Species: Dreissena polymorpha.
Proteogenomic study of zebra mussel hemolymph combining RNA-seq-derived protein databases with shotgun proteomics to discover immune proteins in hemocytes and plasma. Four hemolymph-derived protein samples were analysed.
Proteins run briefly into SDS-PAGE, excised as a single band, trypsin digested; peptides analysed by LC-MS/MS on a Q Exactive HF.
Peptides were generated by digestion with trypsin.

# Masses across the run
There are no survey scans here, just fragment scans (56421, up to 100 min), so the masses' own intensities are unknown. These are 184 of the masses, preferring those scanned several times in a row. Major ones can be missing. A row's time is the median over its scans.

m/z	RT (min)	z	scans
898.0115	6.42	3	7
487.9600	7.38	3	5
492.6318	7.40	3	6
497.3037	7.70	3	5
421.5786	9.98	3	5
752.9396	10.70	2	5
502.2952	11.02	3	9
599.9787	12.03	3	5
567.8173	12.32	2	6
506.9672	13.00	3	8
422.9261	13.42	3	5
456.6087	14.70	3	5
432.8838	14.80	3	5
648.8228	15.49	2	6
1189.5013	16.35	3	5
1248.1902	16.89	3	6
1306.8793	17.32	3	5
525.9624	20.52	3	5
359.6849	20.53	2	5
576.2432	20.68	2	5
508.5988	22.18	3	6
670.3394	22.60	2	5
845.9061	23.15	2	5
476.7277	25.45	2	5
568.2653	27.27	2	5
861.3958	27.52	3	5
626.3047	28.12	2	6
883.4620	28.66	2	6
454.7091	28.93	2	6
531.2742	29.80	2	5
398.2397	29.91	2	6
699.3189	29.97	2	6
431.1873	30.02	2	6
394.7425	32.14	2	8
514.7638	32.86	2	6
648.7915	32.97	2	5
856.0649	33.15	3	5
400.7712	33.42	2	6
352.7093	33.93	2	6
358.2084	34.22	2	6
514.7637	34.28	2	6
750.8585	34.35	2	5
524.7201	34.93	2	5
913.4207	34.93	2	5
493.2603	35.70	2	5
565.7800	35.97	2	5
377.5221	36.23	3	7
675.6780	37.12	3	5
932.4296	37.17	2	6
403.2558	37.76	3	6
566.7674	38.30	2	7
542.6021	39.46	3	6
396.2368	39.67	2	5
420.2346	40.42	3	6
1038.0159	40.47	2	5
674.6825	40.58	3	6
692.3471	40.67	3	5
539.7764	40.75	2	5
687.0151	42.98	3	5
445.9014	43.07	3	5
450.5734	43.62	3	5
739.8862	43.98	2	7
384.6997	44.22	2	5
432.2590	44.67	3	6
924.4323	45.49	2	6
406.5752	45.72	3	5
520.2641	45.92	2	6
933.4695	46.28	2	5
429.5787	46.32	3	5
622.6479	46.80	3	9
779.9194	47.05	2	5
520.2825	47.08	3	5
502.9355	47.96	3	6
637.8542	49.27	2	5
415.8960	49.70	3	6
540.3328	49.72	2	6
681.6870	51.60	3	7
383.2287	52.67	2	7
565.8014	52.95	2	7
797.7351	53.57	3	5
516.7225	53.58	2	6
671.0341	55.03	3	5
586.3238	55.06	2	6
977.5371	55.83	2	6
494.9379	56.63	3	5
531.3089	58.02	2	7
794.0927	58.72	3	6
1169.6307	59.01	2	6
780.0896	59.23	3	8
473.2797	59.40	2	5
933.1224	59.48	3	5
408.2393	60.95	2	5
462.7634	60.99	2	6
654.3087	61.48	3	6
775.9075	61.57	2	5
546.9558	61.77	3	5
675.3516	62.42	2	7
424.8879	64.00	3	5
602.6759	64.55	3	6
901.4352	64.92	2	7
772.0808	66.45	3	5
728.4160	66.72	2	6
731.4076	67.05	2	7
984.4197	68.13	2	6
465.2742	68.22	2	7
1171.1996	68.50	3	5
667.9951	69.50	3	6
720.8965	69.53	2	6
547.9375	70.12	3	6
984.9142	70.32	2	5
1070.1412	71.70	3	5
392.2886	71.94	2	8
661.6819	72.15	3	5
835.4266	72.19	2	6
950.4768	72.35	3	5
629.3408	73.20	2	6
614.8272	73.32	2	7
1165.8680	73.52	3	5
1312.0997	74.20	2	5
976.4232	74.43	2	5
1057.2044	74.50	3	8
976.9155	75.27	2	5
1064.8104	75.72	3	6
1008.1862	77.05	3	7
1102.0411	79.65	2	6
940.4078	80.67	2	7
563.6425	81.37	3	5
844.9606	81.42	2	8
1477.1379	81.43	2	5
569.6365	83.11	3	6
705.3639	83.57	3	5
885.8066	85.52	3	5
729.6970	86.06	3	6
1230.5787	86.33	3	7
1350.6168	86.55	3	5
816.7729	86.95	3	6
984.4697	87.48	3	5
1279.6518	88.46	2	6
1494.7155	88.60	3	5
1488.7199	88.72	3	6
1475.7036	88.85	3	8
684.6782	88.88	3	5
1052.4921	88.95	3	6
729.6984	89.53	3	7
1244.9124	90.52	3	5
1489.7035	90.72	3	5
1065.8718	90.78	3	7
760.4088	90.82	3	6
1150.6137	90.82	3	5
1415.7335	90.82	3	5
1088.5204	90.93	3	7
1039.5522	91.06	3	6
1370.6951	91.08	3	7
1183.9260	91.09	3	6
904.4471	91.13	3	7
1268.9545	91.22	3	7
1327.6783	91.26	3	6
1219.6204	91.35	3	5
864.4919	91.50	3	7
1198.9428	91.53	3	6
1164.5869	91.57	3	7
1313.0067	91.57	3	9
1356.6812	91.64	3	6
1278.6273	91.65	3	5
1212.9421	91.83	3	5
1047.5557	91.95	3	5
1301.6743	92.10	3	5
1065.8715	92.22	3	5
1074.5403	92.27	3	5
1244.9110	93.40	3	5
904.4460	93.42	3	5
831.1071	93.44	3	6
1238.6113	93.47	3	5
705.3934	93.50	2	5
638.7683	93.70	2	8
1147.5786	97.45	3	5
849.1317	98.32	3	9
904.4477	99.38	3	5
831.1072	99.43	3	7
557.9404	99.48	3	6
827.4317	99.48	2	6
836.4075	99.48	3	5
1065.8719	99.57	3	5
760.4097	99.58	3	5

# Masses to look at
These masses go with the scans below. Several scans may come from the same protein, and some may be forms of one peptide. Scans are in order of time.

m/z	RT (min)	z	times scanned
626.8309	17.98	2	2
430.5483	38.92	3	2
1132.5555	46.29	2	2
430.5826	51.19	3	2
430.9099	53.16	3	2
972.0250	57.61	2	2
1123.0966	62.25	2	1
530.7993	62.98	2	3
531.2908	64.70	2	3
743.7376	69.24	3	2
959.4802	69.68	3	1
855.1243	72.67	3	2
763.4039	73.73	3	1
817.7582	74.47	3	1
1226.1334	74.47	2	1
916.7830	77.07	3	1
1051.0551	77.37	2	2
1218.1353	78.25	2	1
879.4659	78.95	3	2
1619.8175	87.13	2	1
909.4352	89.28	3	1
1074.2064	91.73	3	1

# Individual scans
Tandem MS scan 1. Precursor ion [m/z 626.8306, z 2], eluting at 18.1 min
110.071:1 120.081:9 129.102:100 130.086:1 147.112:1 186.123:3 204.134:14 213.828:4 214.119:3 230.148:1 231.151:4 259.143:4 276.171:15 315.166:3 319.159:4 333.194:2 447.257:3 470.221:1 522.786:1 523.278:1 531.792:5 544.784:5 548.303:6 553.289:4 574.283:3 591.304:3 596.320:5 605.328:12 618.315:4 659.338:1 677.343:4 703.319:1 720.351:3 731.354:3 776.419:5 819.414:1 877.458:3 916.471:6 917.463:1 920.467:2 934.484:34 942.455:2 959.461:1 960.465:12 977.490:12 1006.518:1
Proposed peptide: FKGTVETK[+43.0058]DGK
ID confidence: 0.30
Could also be: FK[+43.0058]GTVETKDGK, 0.15; [+43.0058]-FKGTVETKDGK, 0.05
From: Glyceraldehyde-3-phosphate dehydrogenase (DPMN_123012, A0A9D4GTI0), if the peptide is right
Ions assigned under the best match:
ion	m/z
y1	147.112
y2	204.134
y3	319.159
y5	591.304
y6	720.351
y7	819.414
y8	920.467
y9	977.490
y10^2+	553.289
b2	276.171
b3	333.194
b8	934.484
y1-H2O	129.102
y1-NH3	130.086
y2-H2O	186.123
y5-NH3	574.283
y6-NH3	703.319
y9-H2O	959.461
y9-NH3	960.465
y10-NH3^2+	544.784
b2-NH3	259.143
b8-H2O	916.471
b8-NH3	917.463
parent-NH3^2+	618.315
imm(F)	120.081

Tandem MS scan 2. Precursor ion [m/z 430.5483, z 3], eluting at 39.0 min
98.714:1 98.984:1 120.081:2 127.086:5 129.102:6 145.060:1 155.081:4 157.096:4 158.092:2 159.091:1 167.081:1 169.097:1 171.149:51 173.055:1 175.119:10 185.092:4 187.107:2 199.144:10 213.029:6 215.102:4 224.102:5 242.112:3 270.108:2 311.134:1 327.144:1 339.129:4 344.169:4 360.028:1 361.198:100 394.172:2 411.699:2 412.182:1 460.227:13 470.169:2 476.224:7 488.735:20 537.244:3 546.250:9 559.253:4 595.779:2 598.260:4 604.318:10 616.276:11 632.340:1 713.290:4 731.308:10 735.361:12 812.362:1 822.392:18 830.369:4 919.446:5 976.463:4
Proposed peptide: VVDGPSMKDWR
ID confidence: 0.99
Could also be: none
From: Glyceraldehyde-3-phosphate dehydrogenase (DPMN_123012, A0A9D4GTI0)
Ions assigned:
ion	m/z
y1	175.119
y2	361.198
y3	476.224
y4	604.318
y5	735.361
y6	822.392
y6^2+	411.699
y7	919.446
y7^2+	460.227
y8	976.463
y8^2+	488.735
y9^2+	546.250
y10^2+	595.779
b2	199.144
y1-NH3	158.092
y2-NH3	344.169
y9-H2O^2+	537.244
a2	171.149
internal-GP-CO	127.086
internal-DG-CO	145.060
internal-GP	155.081
internal-PS-CO	157.096
internal-PS-H2O	167.081
internal-DG	173.055
internal-PS	185.092
internal-VD-CO	187.107
internal-VD	215.102
internal-GPS-H2O	224.102
internal-GPS	242.112
internal-DGP	270.108
internal-PSMKD	559.253
imm(W)	159.091

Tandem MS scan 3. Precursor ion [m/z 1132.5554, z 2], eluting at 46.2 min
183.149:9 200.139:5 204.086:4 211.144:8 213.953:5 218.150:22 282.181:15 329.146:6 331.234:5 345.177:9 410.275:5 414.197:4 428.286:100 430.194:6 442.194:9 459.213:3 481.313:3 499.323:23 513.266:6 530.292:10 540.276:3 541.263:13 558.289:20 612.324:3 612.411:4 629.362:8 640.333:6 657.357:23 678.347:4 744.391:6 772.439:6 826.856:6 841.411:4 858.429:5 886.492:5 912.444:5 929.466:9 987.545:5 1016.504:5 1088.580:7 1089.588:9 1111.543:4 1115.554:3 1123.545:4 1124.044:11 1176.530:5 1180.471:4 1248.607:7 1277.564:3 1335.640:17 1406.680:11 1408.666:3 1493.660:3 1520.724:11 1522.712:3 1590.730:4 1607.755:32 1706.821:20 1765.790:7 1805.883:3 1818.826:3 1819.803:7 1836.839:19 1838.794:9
Proposed peptide: KTDNVVSNASC[+57.0215]TTNC[+57.0215]LAPLAK
ID confidence: 0.99
Could also be: none
From: Glyceraldehyde-3-phosphate dehydrogenase (DPMN_123012, A0A9D4GTI0)
Ions assigned:
ion	m/z
y2	218.150
y3	331.234
y4	428.286
y5	499.323
y6	612.411
y7	772.439
y8	886.492
y9	987.545
y10	1088.580
y11	1248.607
y12	1335.640
y13	1406.680
y14	1520.724
y15	1607.755
y16	1706.821
y17	1805.883
b3	345.177
b4	459.213
b5	558.289
b6	657.357
b7	744.391
b8	858.429
b9	929.466
b10	1016.504
b11	1176.530
b12	1277.564
b15^2+	826.856
b16	1765.790
b17	1836.839
y2-H2O	200.139
y4-H2O	410.275
y15-NH3	1590.730
b4-NH3	442.194
b5-H2O	540.276
b5-NH3	541.263
b6-NH3	640.333
b8-NH3	841.411
b9-NH3	912.444
b17-H2O	1818.826
b17-NH3	1819.803
a5	530.292
a6	629.362
parent-H2O^2+	1123.545
parent-NH3^2+	1124.044
internal-PL-CO	183.149
internal-PL	211.144
internal-LAP	282.181
internal-DNV	329.146
internal-TDNV	430.194
y10 M+1	1089.588

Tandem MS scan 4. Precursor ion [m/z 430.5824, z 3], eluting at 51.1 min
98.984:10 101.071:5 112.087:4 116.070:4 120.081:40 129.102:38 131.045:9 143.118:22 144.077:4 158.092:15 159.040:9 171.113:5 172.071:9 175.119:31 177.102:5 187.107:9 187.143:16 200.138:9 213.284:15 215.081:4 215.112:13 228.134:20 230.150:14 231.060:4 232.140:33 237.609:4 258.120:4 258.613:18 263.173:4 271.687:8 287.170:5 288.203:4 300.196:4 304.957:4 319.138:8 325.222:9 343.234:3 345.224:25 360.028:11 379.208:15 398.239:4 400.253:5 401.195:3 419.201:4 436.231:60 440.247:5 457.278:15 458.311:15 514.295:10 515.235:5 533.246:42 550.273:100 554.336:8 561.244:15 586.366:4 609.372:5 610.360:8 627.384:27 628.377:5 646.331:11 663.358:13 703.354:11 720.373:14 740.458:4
Proposed peptide: TKINIGINGFGR
ID confidence: 0.98
Could also be: none
From: Glyceraldehyde-3-phosphate dehydrogenase (DPMN_123012, A0A9D4GTI0)
Ions assigned:
ion	m/z
y1	175.119
y2	232.140
y3	379.208
y4	436.231
y5	550.273
y6	663.358
y7	720.373
b2	230.150
b3	343.234
b4	457.278
b6	627.384
y1-NH3	158.092
y2-NH3	215.112
y4-NH3	419.201
y5-NH3	533.246
y6-NH3	646.331
y7-NH3	703.354
b3-H2O	325.222
b4-NH3	440.247
b6-H2O	609.372
b6-NH3	610.360
internal-IG-CO	143.118
internal-NG-CO	144.077
internal-IG	171.113
internal-NG	172.071
internal-IN-CO	200.138
internal-IN	228.134
internal-NGF	319.138
internal-INIG	398.239
imm(R-NH3)	112.087
imm(F)	120.081

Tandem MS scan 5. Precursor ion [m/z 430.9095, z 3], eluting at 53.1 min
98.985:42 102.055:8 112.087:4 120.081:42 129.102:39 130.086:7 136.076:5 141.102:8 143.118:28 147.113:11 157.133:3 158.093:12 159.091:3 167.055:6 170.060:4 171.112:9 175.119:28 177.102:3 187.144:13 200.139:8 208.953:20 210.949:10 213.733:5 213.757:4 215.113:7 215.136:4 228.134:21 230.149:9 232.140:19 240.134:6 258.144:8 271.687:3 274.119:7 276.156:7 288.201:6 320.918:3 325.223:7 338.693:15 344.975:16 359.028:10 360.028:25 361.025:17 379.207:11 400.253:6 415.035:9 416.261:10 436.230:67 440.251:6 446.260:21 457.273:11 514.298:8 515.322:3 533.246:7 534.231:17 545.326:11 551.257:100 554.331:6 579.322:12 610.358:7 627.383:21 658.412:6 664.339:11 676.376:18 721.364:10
Compared with scan 4, the neutral mass is about 0.98 Da heavier. Recurring here: scan 4's b2, b4, b6, y1, y2, y3 and y4. Shifted by that mass: that scan's y5 to 551.257, y6 to 664.339, y7 to 721.364.
Proposed peptide: TKINIGIN[+0.9840]GFGR
ID confidence: 0.98
Could also be: none
From: Glyceraldehyde-3-phosphate dehydrogenase (DPMN_123012, A0A9D4GTI0)
Ions assigned:
ion	m/z
y1	175.119
y2	232.140
y3	379.207
y4	436.230
y5	551.257
y6	664.339
y7	721.364
b2	230.149
b4	457.273
b6	627.383
y1-NH3	158.093
y2-NH3	215.113
y5-NH3	534.231
b3-H2O	325.223
b4-NH3	440.251
b6-NH3	610.358
internal-IG-CO	143.118
internal-IG	171.112
internal-IN-CO	200.139
internal-IN	228.134
imm(R-NH3)	112.087
imm(F)	120.081

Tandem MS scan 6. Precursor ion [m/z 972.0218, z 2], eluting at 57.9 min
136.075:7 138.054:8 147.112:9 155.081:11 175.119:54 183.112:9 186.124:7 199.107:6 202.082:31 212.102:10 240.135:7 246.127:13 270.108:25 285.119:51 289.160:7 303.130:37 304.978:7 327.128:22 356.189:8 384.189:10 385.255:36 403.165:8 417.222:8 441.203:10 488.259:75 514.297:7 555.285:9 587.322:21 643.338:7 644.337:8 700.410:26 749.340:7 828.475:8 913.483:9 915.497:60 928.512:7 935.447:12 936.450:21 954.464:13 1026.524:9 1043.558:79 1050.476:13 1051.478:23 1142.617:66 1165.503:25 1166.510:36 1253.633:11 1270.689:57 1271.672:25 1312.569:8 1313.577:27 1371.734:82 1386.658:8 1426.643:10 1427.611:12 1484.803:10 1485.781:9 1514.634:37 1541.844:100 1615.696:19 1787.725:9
Proposed peptide: SNTVGLTQVQSQLVAQNR
ID confidence: 0.99
Could also be: none
From: TNF receptor-associated factor (DPMN_141674, A0A9D4GAG5)
Ions assigned:
ion	m/z
y1	175.119
y2	289.160
y3	417.222
y4	488.259
y5	587.322
y6	700.410
y7	828.475
y8	915.497
y9	1043.558
y10	1142.617
y11	1270.689
y12	1371.734
y13	1484.803
y14	1541.844
y17^2+	928.512
b2	202.082
b3	303.130
y9-NH3	1026.524
b3-H2O	285.119
b4-H2O	384.189
b5-H2O	441.203
b6-NH3	555.285
Probably co-isolated: GPGDTSNFDDYEEEPLR (2+), giving b2 155.081, b3 212.102, b4 327.128, y3 385.255, y4 514.297, y5 643.338, y7 935.447, y8 1050.476, y9 1165.503, y10 1312.569

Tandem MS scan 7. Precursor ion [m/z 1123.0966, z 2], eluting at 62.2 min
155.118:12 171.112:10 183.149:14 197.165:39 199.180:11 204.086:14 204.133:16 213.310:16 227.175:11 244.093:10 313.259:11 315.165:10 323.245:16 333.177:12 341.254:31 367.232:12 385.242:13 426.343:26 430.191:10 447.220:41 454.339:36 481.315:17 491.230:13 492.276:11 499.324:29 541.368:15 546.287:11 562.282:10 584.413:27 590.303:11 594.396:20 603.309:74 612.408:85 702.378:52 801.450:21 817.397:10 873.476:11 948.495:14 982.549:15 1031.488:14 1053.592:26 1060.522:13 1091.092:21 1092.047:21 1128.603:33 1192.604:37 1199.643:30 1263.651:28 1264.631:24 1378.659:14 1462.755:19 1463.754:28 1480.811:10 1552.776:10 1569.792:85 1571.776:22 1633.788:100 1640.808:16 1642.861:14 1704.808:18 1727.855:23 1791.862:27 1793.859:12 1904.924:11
Proposed peptide: KVIISAPSADAPM[+15.9949]FVVGVNEGK
ID confidence: 0.99
Could also be: none
From: Glyceraldehyde-3-phosphate dehydrogenase (DPMN_123012, A0A9D4GTI0)
Ions assigned:
ion	m/z
y2	204.133
y3	333.177
y4	447.220
y5	546.287
y6	603.309
y7	702.378
y8	801.450
y11	1192.604
y12	1263.651
y13	1378.659
y16	1633.788
y16^2+	817.397
y17	1704.808
y18	1791.862
y19	1904.924
b3	341.254
b4	454.339
b5	541.368
b6	612.408
b10	982.549
b11	1053.592
y3-H2O	315.165
y4-NH3	430.191
y11-CH4SO	1128.603
y12-CH4SO	1199.643
y16-CH4SO	1569.792
y18-CH4SO	1727.855
b3-H2O	323.245
b6-H2O	594.396
b19-NH3^2+	948.495
a3	313.259
a4	426.343
a6	584.413
parent-CH4SO^2+	1091.092
internal-II-CO	199.180
internal-II	227.175
internal-NE	244.093
internal-IISA	385.242
internal-PM[+15.9949]FV	491.230
internal-PM[+15.9949]FVV	590.303

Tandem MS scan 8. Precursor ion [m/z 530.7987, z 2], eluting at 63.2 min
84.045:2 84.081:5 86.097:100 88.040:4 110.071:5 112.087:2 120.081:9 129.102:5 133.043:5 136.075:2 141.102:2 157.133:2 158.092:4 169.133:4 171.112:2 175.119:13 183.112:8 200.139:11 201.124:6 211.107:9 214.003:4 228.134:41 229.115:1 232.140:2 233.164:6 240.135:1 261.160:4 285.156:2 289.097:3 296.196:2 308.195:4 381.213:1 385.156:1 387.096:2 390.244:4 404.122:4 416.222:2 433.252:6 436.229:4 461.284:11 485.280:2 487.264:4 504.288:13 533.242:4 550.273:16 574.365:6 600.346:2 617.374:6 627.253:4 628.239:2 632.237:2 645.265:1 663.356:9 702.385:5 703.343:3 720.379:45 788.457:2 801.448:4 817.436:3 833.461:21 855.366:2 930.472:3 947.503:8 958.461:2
Against scan 4, this peptide measures about 229.14 Da lighter. Recurring here: that scan's y1, y2, y4, y5, y6 and y7. Shifted by that mass: that scan's b4 to 228.134 (b2 here).
Proposed peptide: INIGINGFGR
ID confidence: 0.99
Could also be: none
From: Glyceraldehyde-3-phosphate dehydrogenase (DPMN_123012, A0A9D4GTI0)
Ions assigned:
ion	m/z
y1	175.119
y2	232.140
y4	436.229
y5	550.273
y6	663.356
y7	720.379
y8	833.461
y9	947.503
b2	228.134
y1-NH3	158.092
y5-NH3	533.242
y9-NH3	930.472
b2-NH3	211.107
b4-NH3	381.213
a2	200.139
internal-IG	171.112
internal-NIG	285.156
imm(L/I)	86.097
imm(R-NH3)	112.087
imm(F)	120.081

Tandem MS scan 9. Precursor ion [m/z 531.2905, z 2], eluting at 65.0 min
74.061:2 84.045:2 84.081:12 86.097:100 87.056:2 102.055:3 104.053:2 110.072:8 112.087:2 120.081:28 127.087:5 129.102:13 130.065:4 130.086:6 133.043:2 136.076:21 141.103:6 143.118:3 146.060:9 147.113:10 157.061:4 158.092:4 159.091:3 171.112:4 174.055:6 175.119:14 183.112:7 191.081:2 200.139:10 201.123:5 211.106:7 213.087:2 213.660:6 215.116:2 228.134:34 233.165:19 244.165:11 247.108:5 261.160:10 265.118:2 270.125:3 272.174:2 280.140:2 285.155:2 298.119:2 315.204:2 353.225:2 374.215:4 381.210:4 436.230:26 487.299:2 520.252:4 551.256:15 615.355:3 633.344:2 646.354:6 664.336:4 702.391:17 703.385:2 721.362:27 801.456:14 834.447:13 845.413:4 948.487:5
Compared with scan 8, the neutral mass is about 0.98 Da heavier. Recurring here: that scan's b2, y1 and y4. Shifted by that mass: scan 8's y5 to 551.256, y6 to 664.336, y7 to 721.362, y8 to 834.447, y9 to 948.487.
Proposed peptide: INIGIN[+0.9840]GFGR
ID confidence: 0.99
Could also be: none
From: Glyceraldehyde-3-phosphate dehydrogenase (DPMN_123012, A0A9D4GTI0)
Ions assigned:
ion	m/z
y1	175.119
y4	436.230
y5	551.256
y6	664.336
y7	721.362
y8	834.447
y9	948.487
b2	228.134
y1-NH3	158.092
y2-NH3	215.116
b2-NH3	211.106
b4-NH3	381.210
a2	200.139
internal-IG-CO	143.118
internal-IG	171.112
internal-NIG	285.155
imm(L/I)	86.097
imm(N)	87.056
imm(R-NH3)	112.087
imm(F)	120.081

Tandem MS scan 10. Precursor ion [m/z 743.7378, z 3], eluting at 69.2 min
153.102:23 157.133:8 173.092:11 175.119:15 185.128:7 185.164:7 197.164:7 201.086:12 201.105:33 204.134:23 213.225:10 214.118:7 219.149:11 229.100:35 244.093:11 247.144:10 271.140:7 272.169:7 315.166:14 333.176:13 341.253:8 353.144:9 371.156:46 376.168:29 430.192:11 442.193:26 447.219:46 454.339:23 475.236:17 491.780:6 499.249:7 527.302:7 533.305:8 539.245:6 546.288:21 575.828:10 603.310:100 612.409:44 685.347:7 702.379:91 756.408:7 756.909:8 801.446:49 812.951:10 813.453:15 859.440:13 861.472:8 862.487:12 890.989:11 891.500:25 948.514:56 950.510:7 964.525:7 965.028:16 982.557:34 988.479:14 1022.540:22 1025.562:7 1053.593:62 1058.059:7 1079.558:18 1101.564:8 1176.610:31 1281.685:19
Relative to scan 7, this peptide measures about 15.99 Da lighter. The peaks in common include scan 7's b11, y2, y3, y4, y5, y6, y7 and y8. Shifted by that mass: scan 7's y11 to 1176.610.
Proposed peptide: KVIISAPSADAPMFVVGVNEGK
ID confidence: 0.99
Could also be: none
From: Glyceraldehyde-3-phosphate dehydrogenase (DPMN_123012, A0A9D4GTI0)
Ions assigned:
ion	m/z
y2	204.134
y3	333.176
y4	447.219
y5	546.288
y6	603.310
y7	702.379
y8	801.446
y9	948.514
y10	1079.558
y11	1176.610
b3	341.253
b4	454.339
b6	612.409
b10	982.557
b10^2+	491.780
b11	1053.593
b11^2+	527.302
b12^2+	575.828
b13	1281.685
y3-H2O	315.166
y4-NH3	430.192
y7-NH3	685.347
internal-PM-CO	201.105
internal-VN	214.118
internal-FV-CO	219.149
internal-PM	229.100
internal-NE	244.093
internal-FV	247.144
internal-GVN	271.140
internal-PSAD	371.156
internal-PMF	376.168
internal-PSADA	442.193
internal-PMFV	475.236
internal-PSADAP	539.245

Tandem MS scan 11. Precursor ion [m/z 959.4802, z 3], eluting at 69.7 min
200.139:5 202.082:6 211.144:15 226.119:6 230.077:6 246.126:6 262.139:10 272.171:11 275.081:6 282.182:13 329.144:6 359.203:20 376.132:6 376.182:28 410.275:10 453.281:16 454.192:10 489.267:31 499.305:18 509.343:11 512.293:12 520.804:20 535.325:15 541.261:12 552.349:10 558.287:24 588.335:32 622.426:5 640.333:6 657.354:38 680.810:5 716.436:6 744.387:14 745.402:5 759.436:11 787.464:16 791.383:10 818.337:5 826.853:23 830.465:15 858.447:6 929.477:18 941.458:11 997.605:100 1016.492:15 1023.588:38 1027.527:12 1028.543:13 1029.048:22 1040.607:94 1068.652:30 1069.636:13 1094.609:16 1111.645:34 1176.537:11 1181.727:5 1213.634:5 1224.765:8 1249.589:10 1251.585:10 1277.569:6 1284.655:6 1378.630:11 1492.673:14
Compared with scan 3, this peptide measures about 612.32 Da heavier. Recurring here: scan 3's b5, b6, b7, b9, b10, b11, b12 and b15^2+. Moved by the same mass: that scan's y2 to 830.465 (y7 here), y4 to 1040.607 (y9 here), y5 to 1111.645 (y10 here).
Proposed peptide: KTDNVVSNASC[+57.0215]TTNC[+57.0215]LAPLAK[+43.0058]VINDK
ID confidence: 0.90
Could also be: none
From: Glyceraldehyde-3-phosphate dehydrogenase (DPMN_123012, A0A9D4GTI0)
Ions assigned:
ion	m/z
y2	262.139
y3	376.182
y4	489.267
y5	588.335
y6	759.436
y7	830.465
y9	1040.607
y9^2+	520.804
y10	1111.645
b5	558.287
b6	657.354
b7	744.387
b9	929.477
b10	1016.492
b11	1176.537
b12	1277.569
b13	1378.630
b14	1492.673
b15^2+	826.853
y9-NH3	1023.588
y9-NH3^2+	512.293
y10-NH3	1094.609
b5-NH3	541.261
b6-NH3	640.333
b13-H2O^2+	680.810
b15-NH3^2+	818.337
a12	1249.589
internal-SN	202.082
internal-PL	211.144
internal-DN	230.077
internal-NC[+57.0215]	275.081
internal-LAP	282.182
internal-DNV	329.144
internal-PLAK[+43.0058]	453.281
internal-PLAK[+43.0058]V	552.349

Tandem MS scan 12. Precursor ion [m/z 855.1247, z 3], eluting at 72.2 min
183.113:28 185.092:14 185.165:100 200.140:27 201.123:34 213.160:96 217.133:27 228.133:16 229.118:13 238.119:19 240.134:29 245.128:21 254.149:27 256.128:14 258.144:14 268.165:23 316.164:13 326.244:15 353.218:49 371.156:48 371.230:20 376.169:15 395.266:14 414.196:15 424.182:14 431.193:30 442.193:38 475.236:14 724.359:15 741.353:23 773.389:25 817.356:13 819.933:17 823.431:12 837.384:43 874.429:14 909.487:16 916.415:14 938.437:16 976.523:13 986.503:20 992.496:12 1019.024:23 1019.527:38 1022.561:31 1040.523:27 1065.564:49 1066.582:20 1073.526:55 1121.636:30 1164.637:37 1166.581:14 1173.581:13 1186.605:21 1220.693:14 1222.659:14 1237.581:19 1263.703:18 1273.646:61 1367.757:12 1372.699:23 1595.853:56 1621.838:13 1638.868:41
Proposed peptide: VIISAPSADAPMFVVGVNEGKYK[+43.0058]K
ID confidence: 0.25
Could also be: VIISAPSADAPMFVVGVNEGK[+43.0058]YKK, 0.15
From: Glyceraldehyde-3-phosphate dehydrogenase (DPMN_123012, A0A9D4GTI0), if the peptide is right
Ions assigned under the best match:
ion	m/z
y7	909.487
y9	1065.564
y10	1164.637
y11	1263.703
y14	1638.868
y14^2+	819.933
y19^2+	1040.523
b2	213.160
b3	326.244
b11	1022.561
y14-NH3	1621.838
b4-H2O	395.266
a2	185.165
internal-SAP-H2O	238.119
internal-SAP	256.128
internal-PSAD	371.156
internal-PMF	376.169
internal-PSADA	442.193
internal-PMFV	475.236

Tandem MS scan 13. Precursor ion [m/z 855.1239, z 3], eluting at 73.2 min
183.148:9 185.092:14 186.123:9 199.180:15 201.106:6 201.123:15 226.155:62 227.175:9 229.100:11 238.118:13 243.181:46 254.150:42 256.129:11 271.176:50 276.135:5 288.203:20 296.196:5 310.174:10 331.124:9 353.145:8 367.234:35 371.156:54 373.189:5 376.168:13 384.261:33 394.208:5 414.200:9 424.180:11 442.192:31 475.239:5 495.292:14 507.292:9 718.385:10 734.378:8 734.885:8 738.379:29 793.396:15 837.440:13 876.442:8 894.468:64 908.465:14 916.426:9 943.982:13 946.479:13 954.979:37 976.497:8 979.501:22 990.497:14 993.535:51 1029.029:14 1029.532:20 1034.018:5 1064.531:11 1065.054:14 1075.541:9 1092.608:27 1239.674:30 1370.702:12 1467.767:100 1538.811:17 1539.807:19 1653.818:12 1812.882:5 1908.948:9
Proposed peptide: K[+43.0058]VIISAPSADAPMFVVGVNEGKYK
ID confidence: 0.85
Could also be: none
From: Glyceraldehyde-3-phosphate dehydrogenase (DPMN_123012, A0A9D4GTI0)
Ions assigned:
ion	m/z
y2	310.174
y4	495.292
y6	738.379
y7	837.440
y8	894.468
y9	993.535
y10	1092.608
y11	1239.674
y12	1370.702
y13	1467.767
y13^2+	734.378
y14	1538.811
y15	1653.818
y18	1908.948
y18^2+	954.979
y19^2+	990.497
y20^2+	1034.018
b2	271.176
b3	384.261
y8-H2O	876.442
y9-NH3	976.497
y18-NH3^2+	946.479
b2-NH3	254.150
b3-NH3	367.234
a2	243.181
internal-PS	185.092
internal-GK	186.123
internal-II-CO	199.180
internal-PM-CO	201.106
internal-IS	201.123
internal-II	227.175
internal-PM	229.100
internal-SAP-H2O	238.118
internal-SAP	256.129
internal-PSAD	371.156
internal-PMF	376.168
internal-PSADA	442.192
internal-PMFV	475.239
y13^2+ M+1	734.885
y14 M+1	1539.807

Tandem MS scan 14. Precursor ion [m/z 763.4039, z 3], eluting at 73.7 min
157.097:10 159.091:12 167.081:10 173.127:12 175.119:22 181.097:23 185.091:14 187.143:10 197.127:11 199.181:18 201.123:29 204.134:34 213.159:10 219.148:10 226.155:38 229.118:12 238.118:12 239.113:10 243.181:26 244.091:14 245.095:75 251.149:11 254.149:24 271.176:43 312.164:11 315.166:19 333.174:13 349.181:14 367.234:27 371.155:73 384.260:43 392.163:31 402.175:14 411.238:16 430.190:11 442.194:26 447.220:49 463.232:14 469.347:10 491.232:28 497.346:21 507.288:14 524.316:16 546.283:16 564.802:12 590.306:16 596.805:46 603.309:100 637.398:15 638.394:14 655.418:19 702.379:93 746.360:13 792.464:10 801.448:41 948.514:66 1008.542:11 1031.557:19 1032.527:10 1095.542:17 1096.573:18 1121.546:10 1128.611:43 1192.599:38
Compared with scan 7, this peptide measures about 43.01 Da heavier. The peaks in common include that scan's y2, y3, y4, y5, y6, y7, y8 and y11. Shifted by that mass: that scan's b3 to 384.260, b4 to 497.346, b6 to 655.418.
Proposed peptide: K[+43.0058]VIISAPSADAPM[+15.9949]FVVGVNEGK
ID confidence: 0.80
Could also be: [+43.0058]-KVIISAPSADAPM[+15.9949]FVVGVNEGK, 0.05
From: Glyceraldehyde-3-phosphate dehydrogenase (DPMN_123012, A0A9D4GTI0)
Ions assigned under the best match:
ion	m/z
y2	204.134
y3	333.174
y4	447.220
y5	546.283
y6	603.309
y7	702.379
y8	801.448
y9	948.514
y10	1095.542
y11	1192.599
y11^2+	596.805
b2	271.176
b3	384.260
b4	497.346
b6	655.418
y3-H2O	315.166
y4-NH3	430.190
y10-CH4SO	1031.557
y11-CH4SO	1128.611
y11-CH4SO^2+	564.802
b2-NH3	254.149
b3-NH3	367.234
b6-H2O	637.398
b10-NH3	1008.542
a2	243.181
a4	469.347
internal-VG	157.097
internal-PS-H2O	167.081
internal-IS-CO	173.127
internal-PS	185.091
internal-IS	201.123
internal-VI	213.159
internal-NE	244.091
internal-PM[+15.9949]	245.095
internal-PSAD	371.155
internal-PM[+15.9949]F	392.163
internal-PSADA	442.194
internal-PM[+15.9949]FV	491.232

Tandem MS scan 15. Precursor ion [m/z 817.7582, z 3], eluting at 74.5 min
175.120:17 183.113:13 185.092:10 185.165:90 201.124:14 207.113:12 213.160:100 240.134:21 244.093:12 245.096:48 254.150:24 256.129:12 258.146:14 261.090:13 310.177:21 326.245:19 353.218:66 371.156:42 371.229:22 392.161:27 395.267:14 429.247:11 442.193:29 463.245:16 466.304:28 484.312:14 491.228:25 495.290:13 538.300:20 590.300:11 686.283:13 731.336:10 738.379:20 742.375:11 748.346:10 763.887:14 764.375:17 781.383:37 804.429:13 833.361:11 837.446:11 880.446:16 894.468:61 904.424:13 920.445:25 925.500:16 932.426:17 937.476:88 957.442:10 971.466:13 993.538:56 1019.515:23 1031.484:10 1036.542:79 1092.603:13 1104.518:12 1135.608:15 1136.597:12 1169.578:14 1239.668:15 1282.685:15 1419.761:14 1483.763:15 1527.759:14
Proposed peptide: VIISAPSADAPM[+15.9949]FVVGVNEGK[+43.0058]YK
ID confidence: 0.90
Could also be: none
From: Glyceraldehyde-3-phosphate dehydrogenase (DPMN_123012, A0A9D4GTI0)
Ions assigned:
ion	m/z
y2	310.177
y4	538.300
y6	781.383
y7	880.446
y8	937.476
y9	1036.542
y10	1135.608
y11	1282.685
y13^2+	763.887
b2	213.160
b3	326.245
b5	484.312
b10	925.500
b12	1169.578
y8-NH3	920.445
y9-NH3	1019.515
b4-H2O	395.267
b5-H2O	466.304
a2	185.165
internal-IS-H2O	183.113
internal-PS	185.092
internal-IS	201.124
internal-NE	244.093
internal-PM[+15.9949]	245.096
internal-SAP	256.129
internal-PSAD	371.156
internal-PM[+15.9949]F	392.161
internal-PSADA	442.193
internal-PM[+15.9949]FVV	590.300

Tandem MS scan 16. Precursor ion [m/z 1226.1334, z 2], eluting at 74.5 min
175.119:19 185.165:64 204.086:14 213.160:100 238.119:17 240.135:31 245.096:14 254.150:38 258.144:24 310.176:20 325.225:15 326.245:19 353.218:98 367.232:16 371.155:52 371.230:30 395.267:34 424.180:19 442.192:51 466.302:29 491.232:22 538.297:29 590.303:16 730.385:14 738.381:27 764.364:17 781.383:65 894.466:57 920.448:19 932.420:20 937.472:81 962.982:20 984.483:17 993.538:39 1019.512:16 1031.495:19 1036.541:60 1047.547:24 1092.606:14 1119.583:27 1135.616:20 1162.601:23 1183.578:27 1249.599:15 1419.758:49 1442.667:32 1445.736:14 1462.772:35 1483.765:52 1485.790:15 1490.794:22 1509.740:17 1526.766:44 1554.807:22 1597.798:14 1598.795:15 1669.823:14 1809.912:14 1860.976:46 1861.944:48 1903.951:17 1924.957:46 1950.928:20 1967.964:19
The same neutral mass as scan 15, in a different charge state and at about the same time. Recurring here: that scan's b2, b3, y2, y4, y6, y8, y9 and y10.
Proposed peptide: VIISAPSADAPM[+15.9949]FVVGVNEGK[+43.0058]YK
ID confidence: 0.85
Could also be: none
From: Glyceraldehyde-3-phosphate dehydrogenase (DPMN_123012, A0A9D4GTI0)
Ions assigned:
ion	m/z
y2	310.176
y4	538.297
y6	781.383
y8	937.472
y9	1036.541
y10	1135.616
y13	1526.766
y14	1597.798
y18	1967.964
y18^2+	984.483
b2	213.160
b3	326.245
y6-NH3	764.364
y8-NH3	920.448
y9-NH3	1019.512
y13-CH4SO	1462.772
y13-NH3	1509.740
y18-CH4SO	1903.951
y18-NH3	1950.928
b4-H2O	395.267
b5-H2O	466.302
a2	185.165
internal-PSAD	371.155
internal-PSADA	442.192
internal-PM[+15.9949]FV	491.232
internal-PM[+15.9949]FVV	590.303
y14 M+1	1598.795

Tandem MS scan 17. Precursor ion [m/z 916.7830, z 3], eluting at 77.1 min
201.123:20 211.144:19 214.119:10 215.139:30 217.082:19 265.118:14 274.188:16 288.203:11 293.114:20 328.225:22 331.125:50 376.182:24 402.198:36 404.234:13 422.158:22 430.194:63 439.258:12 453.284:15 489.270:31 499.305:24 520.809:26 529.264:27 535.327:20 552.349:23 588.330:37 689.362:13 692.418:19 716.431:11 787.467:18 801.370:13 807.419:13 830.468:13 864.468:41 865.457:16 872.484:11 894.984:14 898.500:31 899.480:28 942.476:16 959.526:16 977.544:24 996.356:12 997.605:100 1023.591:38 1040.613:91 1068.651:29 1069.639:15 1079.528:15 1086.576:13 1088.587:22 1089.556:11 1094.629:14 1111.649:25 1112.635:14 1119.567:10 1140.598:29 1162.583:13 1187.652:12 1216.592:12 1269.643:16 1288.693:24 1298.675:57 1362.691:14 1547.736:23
Proposed peptide: no reliable match

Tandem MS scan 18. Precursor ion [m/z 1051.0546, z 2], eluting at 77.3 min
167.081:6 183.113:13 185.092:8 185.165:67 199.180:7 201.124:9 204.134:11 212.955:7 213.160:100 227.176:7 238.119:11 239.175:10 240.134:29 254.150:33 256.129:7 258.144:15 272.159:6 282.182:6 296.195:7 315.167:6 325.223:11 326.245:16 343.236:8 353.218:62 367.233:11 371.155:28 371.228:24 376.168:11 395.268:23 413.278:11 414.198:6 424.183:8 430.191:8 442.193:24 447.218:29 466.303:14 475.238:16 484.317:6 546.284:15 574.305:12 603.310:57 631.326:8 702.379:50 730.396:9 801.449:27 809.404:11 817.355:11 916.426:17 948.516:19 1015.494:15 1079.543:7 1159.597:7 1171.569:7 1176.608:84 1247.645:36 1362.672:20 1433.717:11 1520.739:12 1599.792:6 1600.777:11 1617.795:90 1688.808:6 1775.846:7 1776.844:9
Compared with scan 10, the neutral mass is about 128.10 Da lighter. The peaks in common include scan 10's y4, y5, y6, y7, y8, y9, y10 and y11. Moved by the same mass: scan 10's b3 to 213.160 (b2 here), b4 to 326.245 (b3 here), b6 to 484.317 (b5 here).
Proposed peptide: VIISAPSADAPMFVVGVNEGK
ID confidence: 0.99
Could also be: none
From: Glyceraldehyde-3-phosphate dehydrogenase (DPMN_123012, A0A9D4GTI0)
Ions assigned:
ion	m/z
y2	204.134
y4	447.218
y5	546.284
y6	603.310
y7	702.379
y8	801.449
y9	948.516
y10	1079.543
y11	1176.608
y12	1247.645
y13	1362.672
y14	1433.717
y15	1520.739
y16	1617.795
y16^2+	809.404
y17	1688.808
y18	1775.846
b2	213.160
b3	326.245
b4	413.278
b5	484.317
y3-H2O	315.167
y4-NH3	430.191
y11-NH3	1159.597
y16-H2O	1599.792
y16-NH3	1600.777
b4-H2O	395.268
b5-H2O	466.303
a2	185.165
internal-PS-H2O	167.081
internal-IS-H2O	183.113
internal-PS	185.092
internal-II-CO	199.180
internal-IS	201.124
internal-II	227.176
internal-SAP-H2O	238.119
internal-ISA-H2O	254.150
internal-SAP	256.129
internal-ISA	272.159
internal-PSAD	371.155
internal-PMF	376.168
internal-PSADA	442.193
internal-PMFV	475.238
internal-PMFVV	574.305
internal-PMFVVG	631.326
y18 M+1	1776.844

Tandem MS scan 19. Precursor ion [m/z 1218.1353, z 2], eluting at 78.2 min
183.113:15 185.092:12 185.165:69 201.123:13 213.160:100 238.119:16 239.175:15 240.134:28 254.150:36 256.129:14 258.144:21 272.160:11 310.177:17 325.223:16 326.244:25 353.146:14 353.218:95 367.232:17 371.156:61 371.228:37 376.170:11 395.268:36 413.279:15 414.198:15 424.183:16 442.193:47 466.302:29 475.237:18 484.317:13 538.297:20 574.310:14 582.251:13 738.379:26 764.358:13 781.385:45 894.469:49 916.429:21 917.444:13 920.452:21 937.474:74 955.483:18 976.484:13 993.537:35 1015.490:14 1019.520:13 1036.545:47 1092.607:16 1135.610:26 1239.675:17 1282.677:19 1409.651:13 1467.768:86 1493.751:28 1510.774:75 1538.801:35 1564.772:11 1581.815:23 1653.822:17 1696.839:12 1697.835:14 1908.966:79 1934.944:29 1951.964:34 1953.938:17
Compared with scan 16, this peptide measures about 16.00 Da lighter. Recurring here: scan 16's b2, b3, y2, y4, y6, y8, y9 and y10. Moved by the same mass, divided by the ion's charge: that scan's y13 to 1510.774, y14 to 1581.815, y18 to 1951.964, y18^2+ to 976.484.
Proposed peptide: VIISAPSADAPMFVVGVNEGK[+43.0058]YK
ID confidence: 0.90
Could also be: none
From: Glyceraldehyde-3-phosphate dehydrogenase (DPMN_123012, A0A9D4GTI0)
Ions assigned:
ion	m/z
y2	310.177
y4	538.297
y6	781.385
y8	937.474
y9	1036.545
y10	1135.610
y11	1282.677
y13	1510.774
y14	1581.815
y15	1696.839
y18	1951.964
y18^2+	976.484
b2	213.160
b3	326.244
b4	413.279
b5	484.317
y6-NH3	764.358
y8-NH3	920.452
y9-NH3	1019.520
y13-NH3	1493.751
y14-NH3	1564.772
y18-NH3	1934.944
b4-H2O	395.268
b5-H2O	466.302
a2	185.165
internal-IS-H2O	183.113
internal-PS	185.092
internal-IS	201.123
internal-SAP-H2O	238.119
internal-ISA-H2O	254.150
internal-SAP	256.129
internal-ISA	272.160
internal-PSAD	371.156
internal-PMF	376.170
internal-PSADA	442.193
internal-PMFV	475.237
internal-PMFVV	574.310
y15 M+1	1697.835

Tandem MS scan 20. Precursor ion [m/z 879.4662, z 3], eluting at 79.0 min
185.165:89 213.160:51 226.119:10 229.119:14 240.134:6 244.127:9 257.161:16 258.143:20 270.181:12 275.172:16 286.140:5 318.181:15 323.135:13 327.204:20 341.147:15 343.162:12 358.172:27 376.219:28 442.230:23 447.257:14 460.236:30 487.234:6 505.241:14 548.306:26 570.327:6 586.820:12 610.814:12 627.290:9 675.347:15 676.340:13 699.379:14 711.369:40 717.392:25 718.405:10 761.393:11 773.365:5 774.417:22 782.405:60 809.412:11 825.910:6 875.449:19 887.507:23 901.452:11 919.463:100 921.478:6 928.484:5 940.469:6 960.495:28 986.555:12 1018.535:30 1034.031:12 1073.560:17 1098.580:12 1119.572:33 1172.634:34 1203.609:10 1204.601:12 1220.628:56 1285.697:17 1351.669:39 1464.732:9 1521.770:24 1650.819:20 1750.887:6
Proposed peptide: VINDKFGIVEGLMTTVHAYTATQK
ID confidence: 0.99
Could also be: none
From: Glyceraldehyde-3-phosphate dehydrogenase (DPMN_123012, A0A9D4GTI0)
Ions assigned:
ion	m/z
y2	275.172
y3	376.219
y4	447.257
y5	548.306
y6	711.369
y7	782.405
y8	919.463
y8^2+	460.236
y9	1018.535
y10	1119.572
y11	1220.628
y11^2+	610.814
y12	1351.669
y12^2+	676.340
y13	1464.732
y14	1521.770
y14^2+	761.393
y15	1650.819
y15^2+	825.910
y16^2+	875.449
y18^2+	960.495
y19^2+	1034.031
b2	213.160
b3	327.204
b4	442.230
b5	570.327
b6	717.392
b7	774.417
b8	887.507
b9	986.555
b11	1172.634
b11^2+	586.820
y2-H2O	257.161
y2-NH3	258.143
y8-H2O	901.452
y11-NH3	1203.609
b6-H2O	699.379
b10-NH3	1098.580
a2	185.165
internal-VE	229.119
internal-DK	244.127
internal-GIV	270.181
internal-VEG	286.140
internal-FGI	318.181
internal-IND	343.162
internal-NDK	358.172
internal-NDKF	505.241
y11-NH3 M+1	1204.601

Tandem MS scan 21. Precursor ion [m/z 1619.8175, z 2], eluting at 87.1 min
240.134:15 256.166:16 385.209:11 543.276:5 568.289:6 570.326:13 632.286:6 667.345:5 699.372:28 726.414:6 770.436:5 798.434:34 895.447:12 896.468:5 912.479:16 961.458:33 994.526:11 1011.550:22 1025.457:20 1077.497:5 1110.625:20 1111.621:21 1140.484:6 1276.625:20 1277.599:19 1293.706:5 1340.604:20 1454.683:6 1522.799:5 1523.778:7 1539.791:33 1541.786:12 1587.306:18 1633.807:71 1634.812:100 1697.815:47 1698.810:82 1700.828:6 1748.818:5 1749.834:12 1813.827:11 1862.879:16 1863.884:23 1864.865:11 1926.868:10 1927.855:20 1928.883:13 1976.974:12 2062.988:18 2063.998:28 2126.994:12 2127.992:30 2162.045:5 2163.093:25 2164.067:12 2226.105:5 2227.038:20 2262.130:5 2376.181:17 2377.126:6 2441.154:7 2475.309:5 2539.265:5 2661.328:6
Proposed peptide: AALEKGEVNVVSINDPFISLDYMVYM[+15.9949]FR isolated at M+2
ID confidence: 0.95
Could also be: none
From: Glyceraldehyde-3-phosphate dehydrogenase (DPMN_123012, A0A9D4GTI0)
Ions assigned:
ion	m/z
y4	632.286
y7	1025.457
y8	1140.484
y10	1340.604
y13	1697.815
y15	1926.868
y17	2126.994
b3	256.166
b4	385.209
b6	570.326
b7	699.372
b8	798.434
b9	912.479
b10	1011.550
b11	1110.625
b15	1539.791
y4-CH4SO	568.289
y7-CH4SO	961.458
y13-CH4SO	1633.807
y15-CH4SO	1862.879
y17-CH4SO	2062.988
b9-NH3	895.447
b10-NH3	994.526
b13-NH3	1293.706
b15-NH3	1522.799
b11 M+1	1111.621
y13-CH4SO M+1	1634.812
y13 M+1	1698.810
y15-CH4SO M+1	1863.884
y15 M+1	1927.855
y17-CH4SO M+1	2063.998
y17 M+1	2127.992

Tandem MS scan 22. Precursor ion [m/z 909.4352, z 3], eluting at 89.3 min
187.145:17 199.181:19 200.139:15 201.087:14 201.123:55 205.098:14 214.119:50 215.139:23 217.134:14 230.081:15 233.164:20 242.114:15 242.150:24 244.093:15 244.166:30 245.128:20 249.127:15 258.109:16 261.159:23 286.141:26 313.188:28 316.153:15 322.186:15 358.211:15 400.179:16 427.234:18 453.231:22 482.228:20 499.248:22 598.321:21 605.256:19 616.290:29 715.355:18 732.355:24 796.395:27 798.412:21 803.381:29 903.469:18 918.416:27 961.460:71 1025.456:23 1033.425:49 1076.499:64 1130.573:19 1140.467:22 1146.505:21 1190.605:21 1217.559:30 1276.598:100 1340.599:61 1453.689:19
Proposed peptide: GEVNVVSIN[+0.9840]DPFISLDYM[+15.9949]VYMFR isolated at M+1
ID confidence: 0.85
Could also be: GEVNVVSINDPFISLDYM[+15.9949]VYMFR isolated at M+2, 0.05
From: Glyceraldehyde-3-phosphate dehydrogenase (DPMN_123012, A0A9D4GTI0)
Ions assigned under the best match:
ion	m/z
y2	322.186
y3	453.231
y4	616.290
y5	715.355
y7	1025.456
y8	1140.467
y10	1340.599
y11	1453.689
b3	286.141
b4	400.179
b5	499.248
b6	598.321
y7-CH4SO	961.460
y10-CH4SO	1276.598
b5-NH3	482.228
internal-VNV	313.188
internal-PFI	358.211

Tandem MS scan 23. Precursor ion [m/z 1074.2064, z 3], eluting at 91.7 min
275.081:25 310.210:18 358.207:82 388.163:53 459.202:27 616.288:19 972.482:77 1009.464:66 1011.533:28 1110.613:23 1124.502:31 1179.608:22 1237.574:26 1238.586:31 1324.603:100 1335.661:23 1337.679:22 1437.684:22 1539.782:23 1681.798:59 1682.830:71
Proposed peptide: AALEKGEVNVVSINDPFISLDYMVYMFR
ID confidence: 0.90
Could also be: none
From: Glyceraldehyde-3-phosphate dehydrogenase (DPMN_123012, A0A9D4GTI0)
Ions assigned:
ion	m/z
y4	616.288
y7	1009.464
y8	1124.502
y9	1237.574
y10	1324.603
y11	1437.684
y13	1681.798
b10	1011.533
b11	1110.613
b15	1539.782
b22-NH3^2+	1179.608
y9 M+1	1238.586

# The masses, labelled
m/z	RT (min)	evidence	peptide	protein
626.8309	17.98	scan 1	FKGTVETK[+43.0058]DGK (only a guess)	Glyceraldehyde-3-phosphate dehydrogenase (A0A9D4GTI0), if the peptide is right
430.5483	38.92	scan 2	VVDGPSMKDWR	Glyceraldehyde-3-phosphate dehydrogenase (A0A9D4GTI0)
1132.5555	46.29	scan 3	KTDNVVSNASC[+57.0215]TTNC[+57.0215]LAPLAK	Glyceraldehyde-3-phosphate dehydrogenase (A0A9D4GTI0)
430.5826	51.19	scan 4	TKINIGINGFGR	Glyceraldehyde-3-phosphate dehydrogenase (A0A9D4GTI0)
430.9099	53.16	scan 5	TKINIGIN[+0.9840]GFGR	Glyceraldehyde-3-phosphate dehydrogenase (A0A9D4GTI0)
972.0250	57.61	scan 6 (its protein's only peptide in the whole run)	SNTVGLTQVQSQLVAQNR	TNF receptor-associated factor (A0A9D4GAG5) (rests on one peptide)
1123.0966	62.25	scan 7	KVIISAPSADAPM[+15.9949]FVVGVNEGK	Glyceraldehyde-3-phosphate dehydrogenase (A0A9D4GTI0)
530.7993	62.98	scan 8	INIGINGFGR	Glyceraldehyde-3-phosphate dehydrogenase (A0A9D4GTI0)
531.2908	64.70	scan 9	INIGIN[+0.9840]GFGR	Glyceraldehyde-3-phosphate dehydrogenase (A0A9D4GTI0)
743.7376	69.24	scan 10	KVIISAPSADAPMFVVGVNEGK	Glyceraldehyde-3-phosphate dehydrogenase (A0A9D4GTI0)
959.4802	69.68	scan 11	KTDNVVSNASC[+57.0215]TTNC[+57.0215]LAPLAK[+43.0058]VINDK	Glyceraldehyde-3-phosphate dehydrogenase (A0A9D4GTI0)
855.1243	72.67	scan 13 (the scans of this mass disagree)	K[+43.0058]VIISAPSADAPMFVVGVNEGKYK	Glyceraldehyde-3-phosphate dehydrogenase (A0A9D4GTI0)
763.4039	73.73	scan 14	K[+43.0058]VIISAPSADAPM[+15.9949]FVVGVNEGK (site uncertain)	Glyceraldehyde-3-phosphate dehydrogenase (A0A9D4GTI0)
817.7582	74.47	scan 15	VIISAPSADAPM[+15.9949]FVVGVNEGK[+43.0058]YK	Glyceraldehyde-3-phosphate dehydrogenase (A0A9D4GTI0)
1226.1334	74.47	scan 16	VIISAPSADAPM[+15.9949]FVVGVNEGK[+43.0058]YK	Glyceraldehyde-3-phosphate dehydrogenase (A0A9D4GTI0)
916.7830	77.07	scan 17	not assigned	-
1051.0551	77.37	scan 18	VIISAPSADAPMFVVGVNEGK	Glyceraldehyde-3-phosphate dehydrogenase (A0A9D4GTI0)
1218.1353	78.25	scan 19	VIISAPSADAPMFVVGVNEGK[+43.0058]YK	Glyceraldehyde-3-phosphate dehydrogenase (A0A9D4GTI0)
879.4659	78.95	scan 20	VINDKFGIVEGLMTTVHAYTATQK	Glyceraldehyde-3-phosphate dehydrogenase (A0A9D4GTI0)
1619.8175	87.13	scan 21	AALEKGEVNVVSINDPFISLDYMVYM[+15.9949]FR isolated at M+2	Glyceraldehyde-3-phosphate dehydrogenase (A0A9D4GTI0)
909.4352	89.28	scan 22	GEVNVVSIN[+0.9840]DPFISLDYM[+15.9949]VYMFR isolated at M+1	Glyceraldehyde-3-phosphate dehydrogenase (A0A9D4GTI0)
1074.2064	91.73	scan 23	AALEKGEVNVVSINDPFISLDYMVYMFR	Glyceraldehyde-3-phosphate dehydrogenase (A0A9D4GTI0)

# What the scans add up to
- Scans 2, 3, 4, 5, 7, 8, 9, 10, 11, 13, 14, 15, 16, 18, 19, 20, 21, 22 and 23: 12 peptides of Glyceraldehyde-3-phosphate dehydrogenase (DPMN_123012, A0A9D4GTI0). These scans cover residues 2-13, 21-48 and 118-197 of its 337 residues. Scans 1 and 12 may belong here too.